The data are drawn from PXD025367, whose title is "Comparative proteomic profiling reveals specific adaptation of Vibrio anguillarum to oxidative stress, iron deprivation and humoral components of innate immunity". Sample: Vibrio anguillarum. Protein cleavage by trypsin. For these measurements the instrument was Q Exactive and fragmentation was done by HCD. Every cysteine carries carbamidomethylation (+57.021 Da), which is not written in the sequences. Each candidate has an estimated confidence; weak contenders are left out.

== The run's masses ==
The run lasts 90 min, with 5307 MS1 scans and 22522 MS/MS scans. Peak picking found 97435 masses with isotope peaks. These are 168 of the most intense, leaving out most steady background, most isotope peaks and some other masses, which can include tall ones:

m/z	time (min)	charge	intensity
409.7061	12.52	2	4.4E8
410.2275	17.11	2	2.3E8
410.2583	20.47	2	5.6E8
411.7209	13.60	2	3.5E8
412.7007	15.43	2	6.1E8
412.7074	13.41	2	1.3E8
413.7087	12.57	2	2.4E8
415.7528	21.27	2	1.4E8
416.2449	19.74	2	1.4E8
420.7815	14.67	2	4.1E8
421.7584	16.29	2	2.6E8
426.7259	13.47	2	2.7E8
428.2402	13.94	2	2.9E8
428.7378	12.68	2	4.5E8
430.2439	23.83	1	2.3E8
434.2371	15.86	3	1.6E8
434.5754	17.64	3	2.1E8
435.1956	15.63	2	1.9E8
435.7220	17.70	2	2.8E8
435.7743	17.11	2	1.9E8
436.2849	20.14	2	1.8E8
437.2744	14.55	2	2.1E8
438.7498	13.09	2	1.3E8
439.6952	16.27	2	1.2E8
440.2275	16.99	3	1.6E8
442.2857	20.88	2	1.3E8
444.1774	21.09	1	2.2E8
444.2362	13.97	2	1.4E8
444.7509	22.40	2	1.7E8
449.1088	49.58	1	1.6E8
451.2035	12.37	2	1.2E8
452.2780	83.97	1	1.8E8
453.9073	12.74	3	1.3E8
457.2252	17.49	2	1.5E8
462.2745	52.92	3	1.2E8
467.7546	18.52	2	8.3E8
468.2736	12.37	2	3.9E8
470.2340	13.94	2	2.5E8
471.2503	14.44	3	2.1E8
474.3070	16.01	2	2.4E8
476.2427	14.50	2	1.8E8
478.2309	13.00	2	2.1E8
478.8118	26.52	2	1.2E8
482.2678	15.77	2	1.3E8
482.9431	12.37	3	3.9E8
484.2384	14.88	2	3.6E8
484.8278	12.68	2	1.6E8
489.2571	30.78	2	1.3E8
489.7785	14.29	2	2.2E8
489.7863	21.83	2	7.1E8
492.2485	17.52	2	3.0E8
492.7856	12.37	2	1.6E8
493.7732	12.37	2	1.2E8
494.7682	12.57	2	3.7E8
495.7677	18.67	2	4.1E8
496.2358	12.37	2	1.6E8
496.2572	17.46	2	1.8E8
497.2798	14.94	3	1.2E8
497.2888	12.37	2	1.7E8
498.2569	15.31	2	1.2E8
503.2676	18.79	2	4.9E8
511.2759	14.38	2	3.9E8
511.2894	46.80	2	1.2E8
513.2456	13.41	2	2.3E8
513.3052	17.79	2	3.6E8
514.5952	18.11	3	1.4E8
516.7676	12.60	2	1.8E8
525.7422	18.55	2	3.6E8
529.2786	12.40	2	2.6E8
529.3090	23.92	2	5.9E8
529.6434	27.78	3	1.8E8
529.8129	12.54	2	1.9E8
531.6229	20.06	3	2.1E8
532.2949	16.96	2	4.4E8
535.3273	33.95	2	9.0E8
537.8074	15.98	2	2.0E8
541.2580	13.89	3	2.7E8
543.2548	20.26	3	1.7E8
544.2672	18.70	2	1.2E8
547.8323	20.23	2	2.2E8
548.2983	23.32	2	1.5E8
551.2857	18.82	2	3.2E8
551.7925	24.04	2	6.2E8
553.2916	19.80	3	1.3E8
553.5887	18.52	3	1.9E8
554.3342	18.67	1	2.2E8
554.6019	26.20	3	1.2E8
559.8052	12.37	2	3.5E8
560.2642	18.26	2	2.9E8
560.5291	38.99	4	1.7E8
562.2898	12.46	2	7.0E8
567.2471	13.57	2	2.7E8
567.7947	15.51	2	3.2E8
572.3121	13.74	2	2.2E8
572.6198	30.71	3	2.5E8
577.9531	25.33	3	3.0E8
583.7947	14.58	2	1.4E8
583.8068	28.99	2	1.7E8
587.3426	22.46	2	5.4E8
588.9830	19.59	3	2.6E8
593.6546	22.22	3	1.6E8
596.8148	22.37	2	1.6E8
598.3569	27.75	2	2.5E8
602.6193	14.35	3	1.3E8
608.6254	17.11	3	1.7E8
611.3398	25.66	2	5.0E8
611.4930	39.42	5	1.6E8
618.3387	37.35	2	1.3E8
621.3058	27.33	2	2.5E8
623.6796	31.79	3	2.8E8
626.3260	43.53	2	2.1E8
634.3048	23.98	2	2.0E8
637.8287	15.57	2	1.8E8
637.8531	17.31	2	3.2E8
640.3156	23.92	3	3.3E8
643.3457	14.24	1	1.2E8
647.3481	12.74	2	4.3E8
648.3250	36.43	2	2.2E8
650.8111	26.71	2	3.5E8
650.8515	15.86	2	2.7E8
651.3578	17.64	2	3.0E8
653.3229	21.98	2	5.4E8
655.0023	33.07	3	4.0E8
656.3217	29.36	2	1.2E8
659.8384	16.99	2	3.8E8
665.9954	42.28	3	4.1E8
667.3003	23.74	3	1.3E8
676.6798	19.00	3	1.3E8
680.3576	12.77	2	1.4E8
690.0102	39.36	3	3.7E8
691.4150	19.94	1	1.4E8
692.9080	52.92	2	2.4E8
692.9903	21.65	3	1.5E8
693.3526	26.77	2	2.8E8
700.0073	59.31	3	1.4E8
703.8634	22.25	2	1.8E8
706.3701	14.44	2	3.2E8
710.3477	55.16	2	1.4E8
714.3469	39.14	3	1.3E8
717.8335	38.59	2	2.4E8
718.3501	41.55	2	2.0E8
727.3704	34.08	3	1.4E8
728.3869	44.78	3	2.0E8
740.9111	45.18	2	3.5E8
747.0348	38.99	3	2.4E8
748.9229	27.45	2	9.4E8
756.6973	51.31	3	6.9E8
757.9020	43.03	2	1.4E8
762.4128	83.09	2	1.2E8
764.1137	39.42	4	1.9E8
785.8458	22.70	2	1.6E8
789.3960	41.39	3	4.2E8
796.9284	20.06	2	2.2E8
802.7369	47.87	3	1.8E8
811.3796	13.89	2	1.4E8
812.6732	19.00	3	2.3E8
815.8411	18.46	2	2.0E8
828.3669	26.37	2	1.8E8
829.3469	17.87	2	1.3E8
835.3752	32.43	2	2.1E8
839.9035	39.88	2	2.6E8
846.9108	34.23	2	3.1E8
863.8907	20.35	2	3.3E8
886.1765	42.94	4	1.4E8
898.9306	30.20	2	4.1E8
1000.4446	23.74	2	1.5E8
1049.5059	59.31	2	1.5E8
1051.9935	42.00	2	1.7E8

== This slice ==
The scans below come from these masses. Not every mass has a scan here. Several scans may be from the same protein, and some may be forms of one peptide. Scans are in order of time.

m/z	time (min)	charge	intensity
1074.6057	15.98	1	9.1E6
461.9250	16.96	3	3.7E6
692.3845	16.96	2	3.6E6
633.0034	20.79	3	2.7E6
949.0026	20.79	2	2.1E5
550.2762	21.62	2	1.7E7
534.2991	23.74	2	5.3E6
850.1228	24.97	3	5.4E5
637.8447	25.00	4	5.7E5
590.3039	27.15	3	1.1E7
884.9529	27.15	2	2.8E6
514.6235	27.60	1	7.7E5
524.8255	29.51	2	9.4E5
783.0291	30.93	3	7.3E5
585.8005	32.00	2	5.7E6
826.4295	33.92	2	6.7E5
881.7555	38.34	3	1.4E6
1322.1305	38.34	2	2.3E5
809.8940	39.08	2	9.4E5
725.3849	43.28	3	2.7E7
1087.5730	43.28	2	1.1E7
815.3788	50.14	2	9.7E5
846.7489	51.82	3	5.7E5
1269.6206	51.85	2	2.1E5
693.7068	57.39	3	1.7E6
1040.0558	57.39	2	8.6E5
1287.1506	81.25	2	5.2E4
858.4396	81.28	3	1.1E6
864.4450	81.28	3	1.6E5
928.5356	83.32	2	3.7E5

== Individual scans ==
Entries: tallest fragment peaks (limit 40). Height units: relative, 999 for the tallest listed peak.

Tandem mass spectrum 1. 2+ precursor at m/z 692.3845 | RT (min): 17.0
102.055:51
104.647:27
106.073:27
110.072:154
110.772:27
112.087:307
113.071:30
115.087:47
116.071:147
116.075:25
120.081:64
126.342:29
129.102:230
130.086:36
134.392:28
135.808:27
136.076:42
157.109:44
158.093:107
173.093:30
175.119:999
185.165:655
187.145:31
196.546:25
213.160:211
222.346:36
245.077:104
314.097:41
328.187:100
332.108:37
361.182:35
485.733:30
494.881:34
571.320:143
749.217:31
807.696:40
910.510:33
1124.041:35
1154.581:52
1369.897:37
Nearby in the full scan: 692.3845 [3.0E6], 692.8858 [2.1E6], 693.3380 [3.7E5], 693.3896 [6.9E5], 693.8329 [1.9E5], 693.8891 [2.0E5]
Peaks accounted for:
y1: 175.119
y3: 361.182
y5: 571.320
b2: 213.160
b3: 328.187
y1-H2O: 157.109
y1-NH3: 158.093
y10-NH3: 1154.581
a2: 185.165
int(DE): 245.077
int(DES-H2O): 314.097
int(DES): 332.108
immonium E: 102.055
immonium R-NH3: 112.087
Hits:
- LVDESLRPLGER (0.85)

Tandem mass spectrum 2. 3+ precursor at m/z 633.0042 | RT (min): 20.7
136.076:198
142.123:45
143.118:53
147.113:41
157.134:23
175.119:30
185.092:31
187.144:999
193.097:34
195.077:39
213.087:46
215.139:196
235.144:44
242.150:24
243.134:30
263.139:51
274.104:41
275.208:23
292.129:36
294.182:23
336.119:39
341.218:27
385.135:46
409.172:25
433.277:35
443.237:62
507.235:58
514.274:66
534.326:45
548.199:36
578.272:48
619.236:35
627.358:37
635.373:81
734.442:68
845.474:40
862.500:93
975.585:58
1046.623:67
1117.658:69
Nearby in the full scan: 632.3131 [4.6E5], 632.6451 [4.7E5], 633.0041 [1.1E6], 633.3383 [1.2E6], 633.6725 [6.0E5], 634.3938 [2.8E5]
Peaks accounted for:
y1: 147.113
y2: 275.208
y4: 433.277
y5: 534.326
y6: 635.373
y7: 734.442
y8: 862.500
y9: 975.585
y10: 1046.623
y11: 1117.658
b2: 215.139
y8-NH3: 845.474
a2: 187.144
int(IQ): 242.150
int(LE): 243.134
int(TDG): 274.104
int(GYA): 292.129
int(DGY): 336.119
int(IQV): 341.218
immonium Y: 136.076
Hits:
- TLETDGYAAIQVTTGTKK (0.99)

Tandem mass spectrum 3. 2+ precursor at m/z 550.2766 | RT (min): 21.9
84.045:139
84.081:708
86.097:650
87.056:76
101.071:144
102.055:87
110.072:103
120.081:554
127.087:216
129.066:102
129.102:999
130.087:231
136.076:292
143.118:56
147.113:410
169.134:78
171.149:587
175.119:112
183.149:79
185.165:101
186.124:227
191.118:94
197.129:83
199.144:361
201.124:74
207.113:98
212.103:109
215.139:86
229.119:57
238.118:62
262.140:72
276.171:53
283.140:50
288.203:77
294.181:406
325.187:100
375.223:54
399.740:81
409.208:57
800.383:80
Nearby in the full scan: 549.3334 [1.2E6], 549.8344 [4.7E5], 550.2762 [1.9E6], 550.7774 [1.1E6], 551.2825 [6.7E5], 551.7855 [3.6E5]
Peaks accounted for: no assignments
Hits: not identified

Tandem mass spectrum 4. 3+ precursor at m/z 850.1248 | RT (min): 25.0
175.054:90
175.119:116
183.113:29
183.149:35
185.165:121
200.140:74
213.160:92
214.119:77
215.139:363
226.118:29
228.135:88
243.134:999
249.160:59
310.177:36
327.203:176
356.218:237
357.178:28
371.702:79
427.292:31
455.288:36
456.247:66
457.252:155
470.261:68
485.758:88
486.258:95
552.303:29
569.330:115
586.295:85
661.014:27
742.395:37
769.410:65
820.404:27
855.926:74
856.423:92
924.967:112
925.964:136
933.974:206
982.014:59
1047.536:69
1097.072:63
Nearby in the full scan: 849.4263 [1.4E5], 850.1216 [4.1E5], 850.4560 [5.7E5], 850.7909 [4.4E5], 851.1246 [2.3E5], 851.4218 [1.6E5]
Peaks accounted for:
y1: 175.119
y4: 457.252
y5: 586.295
y6: 742.395
y6 2+: 371.702
y8 2+: 485.758
y17 2+: 933.974
y19 2+: 1047.536
y20 2+: 1097.072
y21 3+: 769.410
b2: 243.134
b3: 356.218
b4: 455.288
b5: 569.330
y17-H2O 2+: 924.967
b5-NH3: 552.303
a2: 215.139
a4: 427.292
int(IV-CO): 185.165
int(NL-CO): 200.140
int(IV): 213.160
int(VN): 214.119
int(PQ): 226.118
int(NL): 228.135
int(IVN): 327.203
int(EIVN): 456.247
y8 2+ M+1: 486.258
Hits:
- IEIVNLPISSSGRPDIDREPQGR (0.90)

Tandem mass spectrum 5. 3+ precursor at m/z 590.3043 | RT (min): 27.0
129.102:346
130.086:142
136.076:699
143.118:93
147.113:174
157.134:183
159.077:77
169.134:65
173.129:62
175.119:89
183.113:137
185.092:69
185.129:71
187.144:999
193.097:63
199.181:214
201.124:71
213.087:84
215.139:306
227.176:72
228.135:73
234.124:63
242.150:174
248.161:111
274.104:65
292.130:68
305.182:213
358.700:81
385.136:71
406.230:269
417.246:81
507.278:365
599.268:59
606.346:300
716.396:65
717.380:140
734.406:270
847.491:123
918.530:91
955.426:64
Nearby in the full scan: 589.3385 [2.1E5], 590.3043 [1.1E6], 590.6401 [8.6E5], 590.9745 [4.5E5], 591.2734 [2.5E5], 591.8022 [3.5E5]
Relative to scan 2, the neutral mass is about 128.10 Da lighter. Shared peaks include that scan's b2 and y1. Moved by the same mass: scan 2's y4 to 305.182 (y3 here), y5 to 406.230 (y4 here), y6 to 507.278 (y5 here), y7 to 606.346 (y6 here), y8 to 734.406 (y7 here).
Peaks accounted for:
y1: 147.113
y2: 248.161
y3: 305.182
y4: 406.230
y5: 507.278
y6: 606.346
y7: 734.406
y8: 847.491
y9: 918.530
b2: 215.139
y1-H2O: 129.102
y1-NH3: 130.086
y7-H2O: 716.396
y7-NH3: 717.380
y7-H2O 2+: 358.700
b6-H2O: 599.268
a2: 187.144
int(AI-CO): 157.134
int(TG): 159.077
int(VT-CO): 173.129
int(VT-H2O): 183.113
int(AI): 185.129
int(VT): 201.124
int(QV): 228.135
int(IQ): 242.150
int(TDG): 274.104
int(GYA): 292.130
immonium Y: 136.076
Hits:
- TLETDGYAAIQVTTGTK (0.99)

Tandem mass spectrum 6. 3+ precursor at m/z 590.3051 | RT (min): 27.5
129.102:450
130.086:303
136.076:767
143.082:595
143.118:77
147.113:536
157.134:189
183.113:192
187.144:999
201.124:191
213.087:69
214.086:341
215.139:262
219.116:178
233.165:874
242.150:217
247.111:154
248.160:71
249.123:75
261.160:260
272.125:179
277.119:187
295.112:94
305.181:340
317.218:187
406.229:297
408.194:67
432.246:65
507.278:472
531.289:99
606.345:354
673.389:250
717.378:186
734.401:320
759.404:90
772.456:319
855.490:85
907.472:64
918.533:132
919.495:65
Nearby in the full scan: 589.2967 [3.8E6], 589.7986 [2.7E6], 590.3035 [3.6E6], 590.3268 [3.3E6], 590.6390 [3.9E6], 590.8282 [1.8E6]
The same precursor as scan 5 and at about the same time. Shared peaks include that scan's y1, y2, y3, y4, y5, y6, y7 and y9.
Peaks accounted for:
y1: 147.113
y2: 248.160
y3: 305.181
y4: 406.229
y5: 507.278
y6: 606.345
y7: 734.401
y9: 918.533
b2: 215.139
y1-H2O: 129.102
y1-NH3: 130.086
y7-NH3: 717.378
a2: 187.144
int(AA): 143.082
int(VT-H2O): 183.113
int(VT): 201.124
int(IQ): 242.150
immonium Y: 136.076
Hits:
- TLETDGYAAIQVTTGTK (0.99)

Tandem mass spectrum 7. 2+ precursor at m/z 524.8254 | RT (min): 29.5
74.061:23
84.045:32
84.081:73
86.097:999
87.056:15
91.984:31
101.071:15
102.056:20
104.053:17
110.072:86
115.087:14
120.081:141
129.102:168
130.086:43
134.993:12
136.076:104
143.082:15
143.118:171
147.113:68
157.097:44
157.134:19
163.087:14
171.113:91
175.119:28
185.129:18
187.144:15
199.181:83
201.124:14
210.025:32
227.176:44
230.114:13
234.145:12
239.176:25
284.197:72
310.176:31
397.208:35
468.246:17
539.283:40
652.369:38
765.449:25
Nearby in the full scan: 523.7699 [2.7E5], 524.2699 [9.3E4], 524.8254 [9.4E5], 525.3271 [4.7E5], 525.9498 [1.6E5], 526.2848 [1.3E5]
Peaks accounted for:
y1: 147.113
y2: 310.176
y3: 397.208
y4: 468.246
y5: 539.283
y6: 652.369
y7: 765.449
b2: 171.113
b3: 284.197
y1-H2O: 129.102
y1-NH3: 130.086
a2: 143.118
int(AA-CO): 115.087
int(AA): 143.082
int(IA-CO): 157.134
int(IA): 185.129
int(LI-CO): 199.181
int(LI): 227.176
int(AAS): 230.114
immonium K-NH3: 84.081
immonium L/I: 86.097
immonium Y: 136.076
Hits:
- GLILIAASYK (0.99)

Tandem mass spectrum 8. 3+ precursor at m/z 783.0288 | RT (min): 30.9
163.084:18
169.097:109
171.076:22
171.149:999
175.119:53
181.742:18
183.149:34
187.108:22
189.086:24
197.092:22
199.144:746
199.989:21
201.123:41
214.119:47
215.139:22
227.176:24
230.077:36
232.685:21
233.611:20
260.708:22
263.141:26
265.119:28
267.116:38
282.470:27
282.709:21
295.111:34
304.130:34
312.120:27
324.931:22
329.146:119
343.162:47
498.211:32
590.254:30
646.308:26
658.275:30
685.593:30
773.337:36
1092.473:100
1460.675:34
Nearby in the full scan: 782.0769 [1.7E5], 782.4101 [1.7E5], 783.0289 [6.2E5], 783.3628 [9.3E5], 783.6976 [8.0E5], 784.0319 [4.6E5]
Peaks accounted for:
y1: 175.119
y3: 498.211
y8: 1092.473
b2: 199.144
a2: 171.149
int(SL): 201.123
int(VN): 214.119
int(ND): 230.077
int(TY): 265.119
int(YM-CO): 267.116
int(YM): 295.111
int(VND): 329.146
int(NDL): 343.162
Hits:
- VVVNDLGTYMYPCHSLYCR (0.60)

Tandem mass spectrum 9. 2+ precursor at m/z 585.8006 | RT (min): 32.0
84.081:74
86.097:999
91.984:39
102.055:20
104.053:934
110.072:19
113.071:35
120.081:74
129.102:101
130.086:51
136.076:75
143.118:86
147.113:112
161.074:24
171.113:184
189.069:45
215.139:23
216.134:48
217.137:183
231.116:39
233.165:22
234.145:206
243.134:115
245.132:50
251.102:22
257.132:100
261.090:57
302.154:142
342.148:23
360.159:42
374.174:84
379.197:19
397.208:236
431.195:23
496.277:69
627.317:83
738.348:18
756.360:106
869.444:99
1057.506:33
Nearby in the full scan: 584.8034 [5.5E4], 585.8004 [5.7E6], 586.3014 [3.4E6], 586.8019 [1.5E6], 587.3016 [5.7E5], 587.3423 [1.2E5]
Peaks accounted for:
y1: 147.113
y2: 234.145
y3: 397.208
y4: 496.277
y5: 627.317
y6: 756.360
y7: 869.444
y9: 1057.506
b2: 171.113
b3: 302.154
y1-H2O: 129.102
y1-NH3: 130.086
y2-H2O: 216.134
y3-H2O: 379.197
y6-H2O: 738.348
a2: 143.118
int(GM-CO): 161.074
int(GM): 189.069
int(LE-CO): 215.139
int(ML-CO): 217.137
int(MV): 231.116
int(LE): 243.134
int(ML): 245.132
int(YS): 251.102
int(EM): 261.090
int(EMV-H2O): 342.148
int(EMV): 360.159
int(MLE): 374.174
int(GMLE): 431.195
immonium K-NH3: 84.081
immonium L/I: 86.097
immonium E: 102.055
immonium M: 104.053
immonium Y: 136.076
Hits:
- LGMLEMVYSK (0.99)

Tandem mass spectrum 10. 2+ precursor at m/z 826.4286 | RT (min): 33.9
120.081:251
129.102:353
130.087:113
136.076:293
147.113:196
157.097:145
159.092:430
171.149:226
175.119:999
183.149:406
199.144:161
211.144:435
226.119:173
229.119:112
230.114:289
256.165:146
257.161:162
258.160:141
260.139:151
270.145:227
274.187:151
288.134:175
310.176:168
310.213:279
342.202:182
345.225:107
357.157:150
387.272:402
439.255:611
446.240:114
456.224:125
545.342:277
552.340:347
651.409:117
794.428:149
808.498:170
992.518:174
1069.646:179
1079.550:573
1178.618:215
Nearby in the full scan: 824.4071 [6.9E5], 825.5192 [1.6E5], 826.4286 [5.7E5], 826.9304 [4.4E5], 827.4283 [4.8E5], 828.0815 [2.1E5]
Peaks accounted for:
y1: 175.119
y2: 274.187
y3: 345.225
y5: 545.342
y9: 992.518
y10: 1079.550
y11: 1178.618
y2-NH3: 257.161
b3-H2O: 270.145
b4-H2O: 456.224
immonium F: 120.081
immonium W: 159.092
Hits:
- VSTWVSGQFDSIAVR (0.99)

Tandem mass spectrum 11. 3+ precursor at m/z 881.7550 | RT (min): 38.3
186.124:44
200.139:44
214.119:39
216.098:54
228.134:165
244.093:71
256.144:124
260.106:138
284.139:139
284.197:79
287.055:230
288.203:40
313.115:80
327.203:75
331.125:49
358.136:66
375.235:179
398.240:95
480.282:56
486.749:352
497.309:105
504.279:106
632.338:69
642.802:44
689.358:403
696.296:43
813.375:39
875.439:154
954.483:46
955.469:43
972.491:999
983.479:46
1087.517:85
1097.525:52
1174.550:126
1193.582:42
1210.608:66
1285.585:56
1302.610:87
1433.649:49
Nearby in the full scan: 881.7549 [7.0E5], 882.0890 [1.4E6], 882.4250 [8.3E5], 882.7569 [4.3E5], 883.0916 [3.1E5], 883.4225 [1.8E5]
Peaks accounted for:
y2: 288.203
y3: 375.235
y4: 504.279
y5: 632.338
y6: 689.358
y7: 875.439
y8: 972.491
y8 2+: 486.749
y9: 1087.517
y10: 1174.550
y11: 1302.610
y12: 1433.649
b3: 284.197
b4: 398.240
b5: 497.309
b9: 983.479
b10: 1097.525
b11: 1210.608
y8-H2O: 954.483
y8-NH3: 955.469
y11-NH3: 1285.585
y11-H2O 2+: 642.802
b5-NH3: 480.282
b11-NH3: 1193.582
int(NV-CO): 186.124
int(LN-CO): 200.139
int(NV): 214.119
int(QS): 216.098
int(LN): 228.134
int(EN): 244.093
int(PW-CO): 256.144
int(MQ): 260.106
int(PW): 284.139
int(QSD-H2O): 313.115
int(VLN): 327.203
int(QSD): 331.125
int(ENN): 358.136
Hits:
- AVLNVENNENLMQSDPWGQESIR (0.99)

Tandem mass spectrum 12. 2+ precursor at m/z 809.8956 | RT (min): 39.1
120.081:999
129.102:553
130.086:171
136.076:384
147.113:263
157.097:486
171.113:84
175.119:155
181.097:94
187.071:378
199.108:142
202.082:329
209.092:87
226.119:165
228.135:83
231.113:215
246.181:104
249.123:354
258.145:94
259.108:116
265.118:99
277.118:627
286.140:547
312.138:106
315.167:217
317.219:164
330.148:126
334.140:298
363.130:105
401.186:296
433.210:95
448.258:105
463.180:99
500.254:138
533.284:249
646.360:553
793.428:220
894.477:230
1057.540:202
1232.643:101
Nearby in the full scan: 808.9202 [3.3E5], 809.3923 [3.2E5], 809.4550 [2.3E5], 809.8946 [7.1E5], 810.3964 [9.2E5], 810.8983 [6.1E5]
Peaks accounted for:
y1: 147.113
y2: 246.181
y3: 317.219
y4: 448.258
y6: 646.360
y7: 793.428
y8: 894.477
y9: 1057.540
b2: 157.097
b3: 286.140
b4: 433.210
y1-NH3: 130.086
a2: 129.102
a3: 258.145
int(AV): 171.113
int(PT-H2O): 181.097
int(GE): 187.071
int(PT): 199.108
int(TF-H2O): 231.113
int(TF): 249.123
int(EF-H2O): 259.108
int(YT): 265.118
int(EF): 277.118
int(PTM-H2O): 312.138
int(PTM): 330.148
int(GEF): 334.140
int(PTMA): 401.186
int(GEFE): 463.180
int(PTMAV): 500.254
immonium F: 120.081
immonium Y: 136.076
Hits:
- VGEFEYTFPTMAVK (0.99)

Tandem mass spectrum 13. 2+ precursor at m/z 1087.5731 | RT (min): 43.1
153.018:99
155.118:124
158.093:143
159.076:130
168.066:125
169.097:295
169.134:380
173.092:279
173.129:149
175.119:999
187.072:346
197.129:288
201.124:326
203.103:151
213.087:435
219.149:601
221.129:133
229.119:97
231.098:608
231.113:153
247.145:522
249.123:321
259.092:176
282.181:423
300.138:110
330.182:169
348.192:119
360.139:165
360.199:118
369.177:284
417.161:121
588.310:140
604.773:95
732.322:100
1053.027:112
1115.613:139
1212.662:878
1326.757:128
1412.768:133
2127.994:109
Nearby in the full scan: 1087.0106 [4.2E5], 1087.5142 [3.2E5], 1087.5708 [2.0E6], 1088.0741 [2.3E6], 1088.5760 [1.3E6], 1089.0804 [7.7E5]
Peaks accounted for:
y1: 175.119
y3: 360.199
y5: 588.310
y10: 1115.613
y11: 1212.662
y13: 1412.768
b2: 247.145
b3: 348.192
y1-NH3: 158.093
b3-H2O: 330.182
a2: 219.149
int(TEE): 360.139
int(TEEG): 417.161
Hits:
- VFTEEGVSIPVTVVEVEANR (0.90)

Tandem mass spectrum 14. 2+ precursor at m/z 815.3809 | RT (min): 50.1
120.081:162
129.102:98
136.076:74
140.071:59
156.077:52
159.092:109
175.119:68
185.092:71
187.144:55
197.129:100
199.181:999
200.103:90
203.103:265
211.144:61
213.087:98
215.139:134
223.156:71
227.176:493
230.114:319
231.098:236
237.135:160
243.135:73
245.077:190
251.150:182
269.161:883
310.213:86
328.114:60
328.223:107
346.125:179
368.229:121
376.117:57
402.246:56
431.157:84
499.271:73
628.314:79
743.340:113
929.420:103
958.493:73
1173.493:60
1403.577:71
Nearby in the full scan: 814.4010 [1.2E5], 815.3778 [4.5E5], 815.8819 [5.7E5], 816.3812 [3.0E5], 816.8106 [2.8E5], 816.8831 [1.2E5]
Peaks accounted for:
y2: 269.161
y3: 368.229
y4: 499.271
y5: 628.314
y6: 743.340
y7: 929.420
y9: 1173.493
y11: 1403.577
b2: 227.176
b3: 328.223
y2-H2O: 251.150
b3-H2O: 310.213
a2: 199.181
int(LT-CO): 187.144
int(LT-H2O): 197.129
int(TE-CO): 203.103
int(TE-H2O): 213.087
int(LT): 215.139
int(TE): 231.098
int(VH): 237.135
int(ED): 245.077
int(TED-H2O): 328.114
int(TED): 346.125
int(DEM): 376.117
int(DEW): 431.157
immonium W: 159.092
Hits:
- LLTEDEWDEMVHL (0.99)

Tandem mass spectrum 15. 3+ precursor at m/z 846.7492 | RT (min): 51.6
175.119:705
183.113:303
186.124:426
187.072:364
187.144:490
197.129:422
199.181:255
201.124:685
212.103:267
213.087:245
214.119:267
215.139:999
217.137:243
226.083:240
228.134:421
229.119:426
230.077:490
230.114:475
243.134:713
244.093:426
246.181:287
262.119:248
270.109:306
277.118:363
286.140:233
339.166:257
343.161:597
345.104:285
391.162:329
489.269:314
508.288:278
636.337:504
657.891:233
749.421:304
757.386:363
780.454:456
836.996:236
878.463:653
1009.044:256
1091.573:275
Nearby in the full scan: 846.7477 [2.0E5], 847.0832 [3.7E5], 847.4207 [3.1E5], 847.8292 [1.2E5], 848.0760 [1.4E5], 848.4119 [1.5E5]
Peaks accounted for:
y2: 246.181
y4: 489.269
y5: 636.337
y6: 749.421
y7: 878.463
y9: 1091.573
b2: 243.134
b3-H2O: 339.166
a2: 215.139
int(EVG): 286.140
int(NVE): 343.161
int(FNE): 391.162
Hits:
- LENGEEFEVGTELNVELFNEVK (0.90)

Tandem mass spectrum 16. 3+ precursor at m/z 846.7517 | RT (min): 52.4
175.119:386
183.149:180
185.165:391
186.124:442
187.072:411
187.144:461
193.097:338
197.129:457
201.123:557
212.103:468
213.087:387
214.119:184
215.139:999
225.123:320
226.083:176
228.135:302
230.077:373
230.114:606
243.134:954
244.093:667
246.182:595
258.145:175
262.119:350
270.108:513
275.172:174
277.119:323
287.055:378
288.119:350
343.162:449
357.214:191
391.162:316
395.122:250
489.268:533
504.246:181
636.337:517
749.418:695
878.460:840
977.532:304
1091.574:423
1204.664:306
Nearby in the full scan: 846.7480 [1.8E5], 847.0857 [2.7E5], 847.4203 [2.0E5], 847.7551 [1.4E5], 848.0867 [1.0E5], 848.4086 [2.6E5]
Same precursor as scan 15. Shared peaks include scan 15's b2, y2, y4, y5, y6, y7 and y9.
Peaks accounted for:
y2: 246.182
y4: 489.268
y5: 636.337
y6: 749.418
y7: 878.460
y8: 977.532
y9: 1091.574
y10: 1204.664
b2: 243.134
y3-H2O: 357.214
b2-H2O: 225.123
a2: 215.139
int(VGT): 258.145
int(GTE-H2O): 270.108
int(GTE): 288.119
int(NVE): 343.162
int(FNE): 391.162
int(ELFN): 504.246
Hits:
- LENGEEFEVGTELNVELFNEVK (0.90)

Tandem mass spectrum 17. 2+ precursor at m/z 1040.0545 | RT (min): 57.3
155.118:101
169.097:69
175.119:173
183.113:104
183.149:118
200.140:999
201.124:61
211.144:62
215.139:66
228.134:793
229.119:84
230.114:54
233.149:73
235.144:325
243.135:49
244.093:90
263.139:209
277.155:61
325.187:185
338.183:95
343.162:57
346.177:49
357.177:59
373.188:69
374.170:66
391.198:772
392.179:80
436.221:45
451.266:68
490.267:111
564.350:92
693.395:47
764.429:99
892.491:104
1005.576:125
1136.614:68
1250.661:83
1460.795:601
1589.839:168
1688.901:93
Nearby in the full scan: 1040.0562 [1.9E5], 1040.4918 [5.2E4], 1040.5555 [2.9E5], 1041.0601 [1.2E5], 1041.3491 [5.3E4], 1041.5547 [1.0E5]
Peaks accounted for:
y1: 175.119
y2: 338.183
y3: 451.266
y4: 564.350
y5: 693.395
y6: 764.429
y7: 892.491
y8: 1005.576
y9: 1136.614
y10: 1250.661
y12: 1460.795
y13: 1589.839
y14: 1688.901
b2: 228.134
b3: 391.198
b4: 490.267
b3-H2O: 373.188
b3-NH3: 374.170
a2: 200.140
int(PL-CO): 183.149
int(VE-CO): 201.124
int(PL): 211.144
int(EL-CO): 215.139
int(VE): 229.119
int(YV-CO): 235.144
int(EL): 243.135
int(YV): 263.139
int(IY): 277.155
int(PLN): 325.187
Hits:
- NIYVEPLNMLQAELLYR (0.99)

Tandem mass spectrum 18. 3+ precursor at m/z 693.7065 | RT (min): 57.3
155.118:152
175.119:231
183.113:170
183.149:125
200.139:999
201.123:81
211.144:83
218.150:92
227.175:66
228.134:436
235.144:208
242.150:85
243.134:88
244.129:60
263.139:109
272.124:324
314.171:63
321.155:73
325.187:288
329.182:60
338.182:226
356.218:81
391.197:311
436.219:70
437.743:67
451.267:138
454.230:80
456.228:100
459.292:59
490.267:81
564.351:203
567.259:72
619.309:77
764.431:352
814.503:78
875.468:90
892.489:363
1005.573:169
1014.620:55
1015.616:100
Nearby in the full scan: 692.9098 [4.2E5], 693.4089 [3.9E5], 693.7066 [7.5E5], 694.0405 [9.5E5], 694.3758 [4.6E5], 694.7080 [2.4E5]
Same neutral mass as scan 17, in a different charge state and at about the same time. The peaks in common include that scan's b4, y1, y2, y3, y4, y6, y7 and y8.
Peaks accounted for:
y1: 175.119
y2: 338.182
y3: 451.267
y4: 564.351
y6: 764.431
y7: 892.489
y8: 1005.573
b2: 228.134
b3: 391.197
b4: 490.267
b5: 619.309
y2-NH3: 321.155
y7-NH3: 875.468
y7-H2O 2+: 437.743
a2: 200.139
int(PL-CO): 183.149
int(PL): 211.144
int(LL): 227.175
int(YV-CO): 235.144
int(LQ): 242.150
int(EL): 243.134
int(YV): 263.139
int(AEL): 314.171
int(PLN): 325.187
int(ELL): 356.218
int(EPLN): 454.230
int(PLNM): 456.228
Hits:
- NIYVEPLNMLQAELLYR (0.99)
Apparently also in the isolation window: GDVVSILLELQAK, 2+, precursor 692.91. Ions: y2 218.150, b3 272.124, y4 459.292, y7 814.503, y9 1014.620

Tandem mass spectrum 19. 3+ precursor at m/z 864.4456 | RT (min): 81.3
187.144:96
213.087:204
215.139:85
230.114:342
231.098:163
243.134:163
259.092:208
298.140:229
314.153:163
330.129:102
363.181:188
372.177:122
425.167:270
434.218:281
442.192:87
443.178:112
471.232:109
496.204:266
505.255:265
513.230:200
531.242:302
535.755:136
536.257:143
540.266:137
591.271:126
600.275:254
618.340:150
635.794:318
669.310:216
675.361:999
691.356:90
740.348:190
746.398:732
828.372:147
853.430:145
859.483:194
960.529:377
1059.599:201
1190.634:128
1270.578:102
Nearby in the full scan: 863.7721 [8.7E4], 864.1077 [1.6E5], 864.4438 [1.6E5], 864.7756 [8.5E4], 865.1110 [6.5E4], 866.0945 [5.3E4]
Peaks accounted for:
y3: 363.181
y4: 434.218
y5: 505.255
y6: 618.340
y7: 675.361
y8: 746.398
y9: 859.483
y10: 960.529
y11: 1059.599
b2: 230.114
b5: 531.242
b8: 828.372
b12: 1270.578
b2-NH3: 213.087
b4-H2O: 442.192
b4-NH3: 443.178
b5-H2O: 513.230
int(TI-CO): 187.144
int(TI): 215.139
int(TE): 231.098
int(EL): 243.134
int(EE): 259.092
int(PAE): 298.140
int(EEA): 330.129
int(ELE): 372.177
int(PAELE): 540.266
int(PAELEE): 669.310
Hits:
- QTETAPAELEEALM(+15.99)VTIAGIAAGMR isolated at M+2 (0.90)

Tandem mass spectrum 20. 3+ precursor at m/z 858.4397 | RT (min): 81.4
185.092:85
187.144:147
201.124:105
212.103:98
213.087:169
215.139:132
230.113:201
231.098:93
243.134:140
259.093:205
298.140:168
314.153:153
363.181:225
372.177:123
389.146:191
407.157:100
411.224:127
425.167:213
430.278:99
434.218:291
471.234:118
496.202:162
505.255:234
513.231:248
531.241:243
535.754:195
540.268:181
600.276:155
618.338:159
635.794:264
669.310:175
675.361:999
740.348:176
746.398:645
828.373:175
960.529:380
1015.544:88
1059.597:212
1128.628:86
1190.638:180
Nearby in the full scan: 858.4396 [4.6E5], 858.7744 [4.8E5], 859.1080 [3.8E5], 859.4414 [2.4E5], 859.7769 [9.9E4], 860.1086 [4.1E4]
Peaks accounted for:
y3: 363.181
y4: 434.218
y5: 505.255
y6: 618.338
y7: 675.361
y8: 746.398
y10: 960.529
y11: 1059.597
y12: 1190.638
b2: 230.113
b5: 531.241
b8: 828.373
b2-H2O: 212.103
b2-NH3: 213.087
b5-H2O: 513.231
int(TI-CO): 187.144
int(VT): 201.124
int(TI): 215.139
int(TE): 231.098
int(EL): 243.134
int(EE): 259.093
int(PAE): 298.140
int(ELE): 372.177
int(PAEL): 411.224
int(PAELE): 540.268
int(PAELEE): 669.310
Hits:
- QTETAPAELEEALMVTIAGIAAGMR (0.99)

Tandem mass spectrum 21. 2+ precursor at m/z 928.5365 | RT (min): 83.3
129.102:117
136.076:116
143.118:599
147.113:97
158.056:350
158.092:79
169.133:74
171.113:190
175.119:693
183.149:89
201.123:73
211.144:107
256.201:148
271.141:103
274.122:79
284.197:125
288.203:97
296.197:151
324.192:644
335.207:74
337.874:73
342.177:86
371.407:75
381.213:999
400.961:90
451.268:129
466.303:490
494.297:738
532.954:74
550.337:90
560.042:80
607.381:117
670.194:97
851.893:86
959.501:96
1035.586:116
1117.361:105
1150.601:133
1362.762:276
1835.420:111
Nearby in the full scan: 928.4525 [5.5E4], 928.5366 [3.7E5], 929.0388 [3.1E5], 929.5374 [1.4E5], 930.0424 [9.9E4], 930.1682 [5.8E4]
Peaks accounted for:
y1: 175.119
y2: 288.203
y3: 451.268
y4: 550.337
y9: 1035.586
y10: 1150.601
y12: 1362.762
b3: 324.192
b4: 381.213
b5: 494.297
b6: 607.381
y1-NH3: 158.092
a3: 296.197
a5: 466.303
int(IG-CO): 143.118
int(IG): 171.113
int(IGI): 284.197
immonium Y: 136.076
Hits:
- (-17.03)-QVIGILVDSVAEVVYLR (0.99)

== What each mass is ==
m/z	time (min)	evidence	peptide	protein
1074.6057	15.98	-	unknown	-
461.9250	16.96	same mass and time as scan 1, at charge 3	LVDESLRPLGER	ppc
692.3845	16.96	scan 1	LVDESLRPLGER	ppc
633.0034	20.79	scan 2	TLETDGYAAIQVTTGTKK	rplC
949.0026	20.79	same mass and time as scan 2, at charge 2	TLETDGYAAIQVTTGTKK	rplC
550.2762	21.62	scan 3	unknown	-
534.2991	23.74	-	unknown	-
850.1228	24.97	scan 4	IEIVNLPISSSGRPDIDREPQGR	Slp family lipoprotein (A0AAW4AIV2)
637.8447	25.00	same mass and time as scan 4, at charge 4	IEIVNLPISSSGRPDIDREPQGR	Slp family lipoprotein (A0AAW4AIV2)
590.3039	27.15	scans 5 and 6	TLETDGYAAIQVTTGTK	rplC
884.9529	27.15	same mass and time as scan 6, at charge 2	TLETDGYAAIQVTTGTK	rplC
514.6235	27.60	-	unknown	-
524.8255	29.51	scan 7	GLILIAASYK	tsaC
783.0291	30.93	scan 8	VVVNDLGTYMYPCHSLYCR (uncertain)	Slp family lipoprotein (A0AAW4AIV2), if the peptide is right
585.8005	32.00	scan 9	LGMLEMVYSK	ppc
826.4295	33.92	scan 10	VSTWVSGQFDSIAVR	tsaC
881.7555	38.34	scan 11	AVLNVENNENLMQSDPWGQESIR	ppc
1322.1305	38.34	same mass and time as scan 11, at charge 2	AVLNVENNENLMQSDPWGQESIR	ppc
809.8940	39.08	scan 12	VGEFEYTFPTMAVK	Slp family lipoprotein (A0AAW4AIV2)
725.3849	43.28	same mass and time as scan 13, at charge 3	VFTEEGVSIPVTVVEVEANR	rplC
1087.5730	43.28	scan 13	VFTEEGVSIPVTVVEVEANR	rplC
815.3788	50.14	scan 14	LLTEDEWDEMVHL	Chemotaxis protein CheW (A0A191W5A2)
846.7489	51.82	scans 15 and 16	LENGEEFEVGTELNVELFNEVK	rplC
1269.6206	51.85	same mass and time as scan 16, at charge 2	LENGEEFEVGTELNVELFNEVK	rplC
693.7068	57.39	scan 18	NIYVEPLNMLQAELLYR	ppc
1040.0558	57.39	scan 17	NIYVEPLNMLQAELLYR	ppc
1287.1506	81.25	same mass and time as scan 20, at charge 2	QTETAPAELEEALMVTIAGIAAGMR	ppc
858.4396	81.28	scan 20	QTETAPAELEEALMVTIAGIAAGMR	ppc
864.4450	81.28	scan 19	QTETAPAELEEALM(+15.99)VTIAGIAAGMR isolated at M+2	ppc
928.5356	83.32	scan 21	(-17.03)-QVIGILVDSVAEVVYLR	Chemotaxis protein CheW (A0A191W5A2)

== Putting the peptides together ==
- Scans 1, 9, 11, 17, 18, 19 and 20: 5 peptides of Phosphoenolpyruvate carboxylase (ppc, A0A289GG63). These scans cover residues 762-771, 784-795, 806-828, 831-847 and 850-874 of its 877 residues.
- Scans 2, 5, 6, 13, 15 and 16: 4 peptides of Large ribosomal subunit protein uL3 (rplC, A0A191W6K5). These scans cover residues 14-33, 39-56 and 84-105 of its 209 residues.
- Scans 4 and 12: 2 peptides of Slp family lipoprotein (EAY07_00405, A0AAW4AIV2). These scans cover residues 73-95 and 129-142 of its 187 residues. Scan 8 may belong here too.
- Scans 7 and 10: 2 peptides of Threonylcarbamoyl-AMP synthase (tsaC, A0AAW4AK45). These scans cover residues 51-60 and 97-111 of its 185 residues.
- Scans 14 and 21: 2 peptides of Chemotaxis protein CheW (DYL72_02855, A0A191W5A2). These scans cover residues 98-114 and 152-164 of its 164 residues.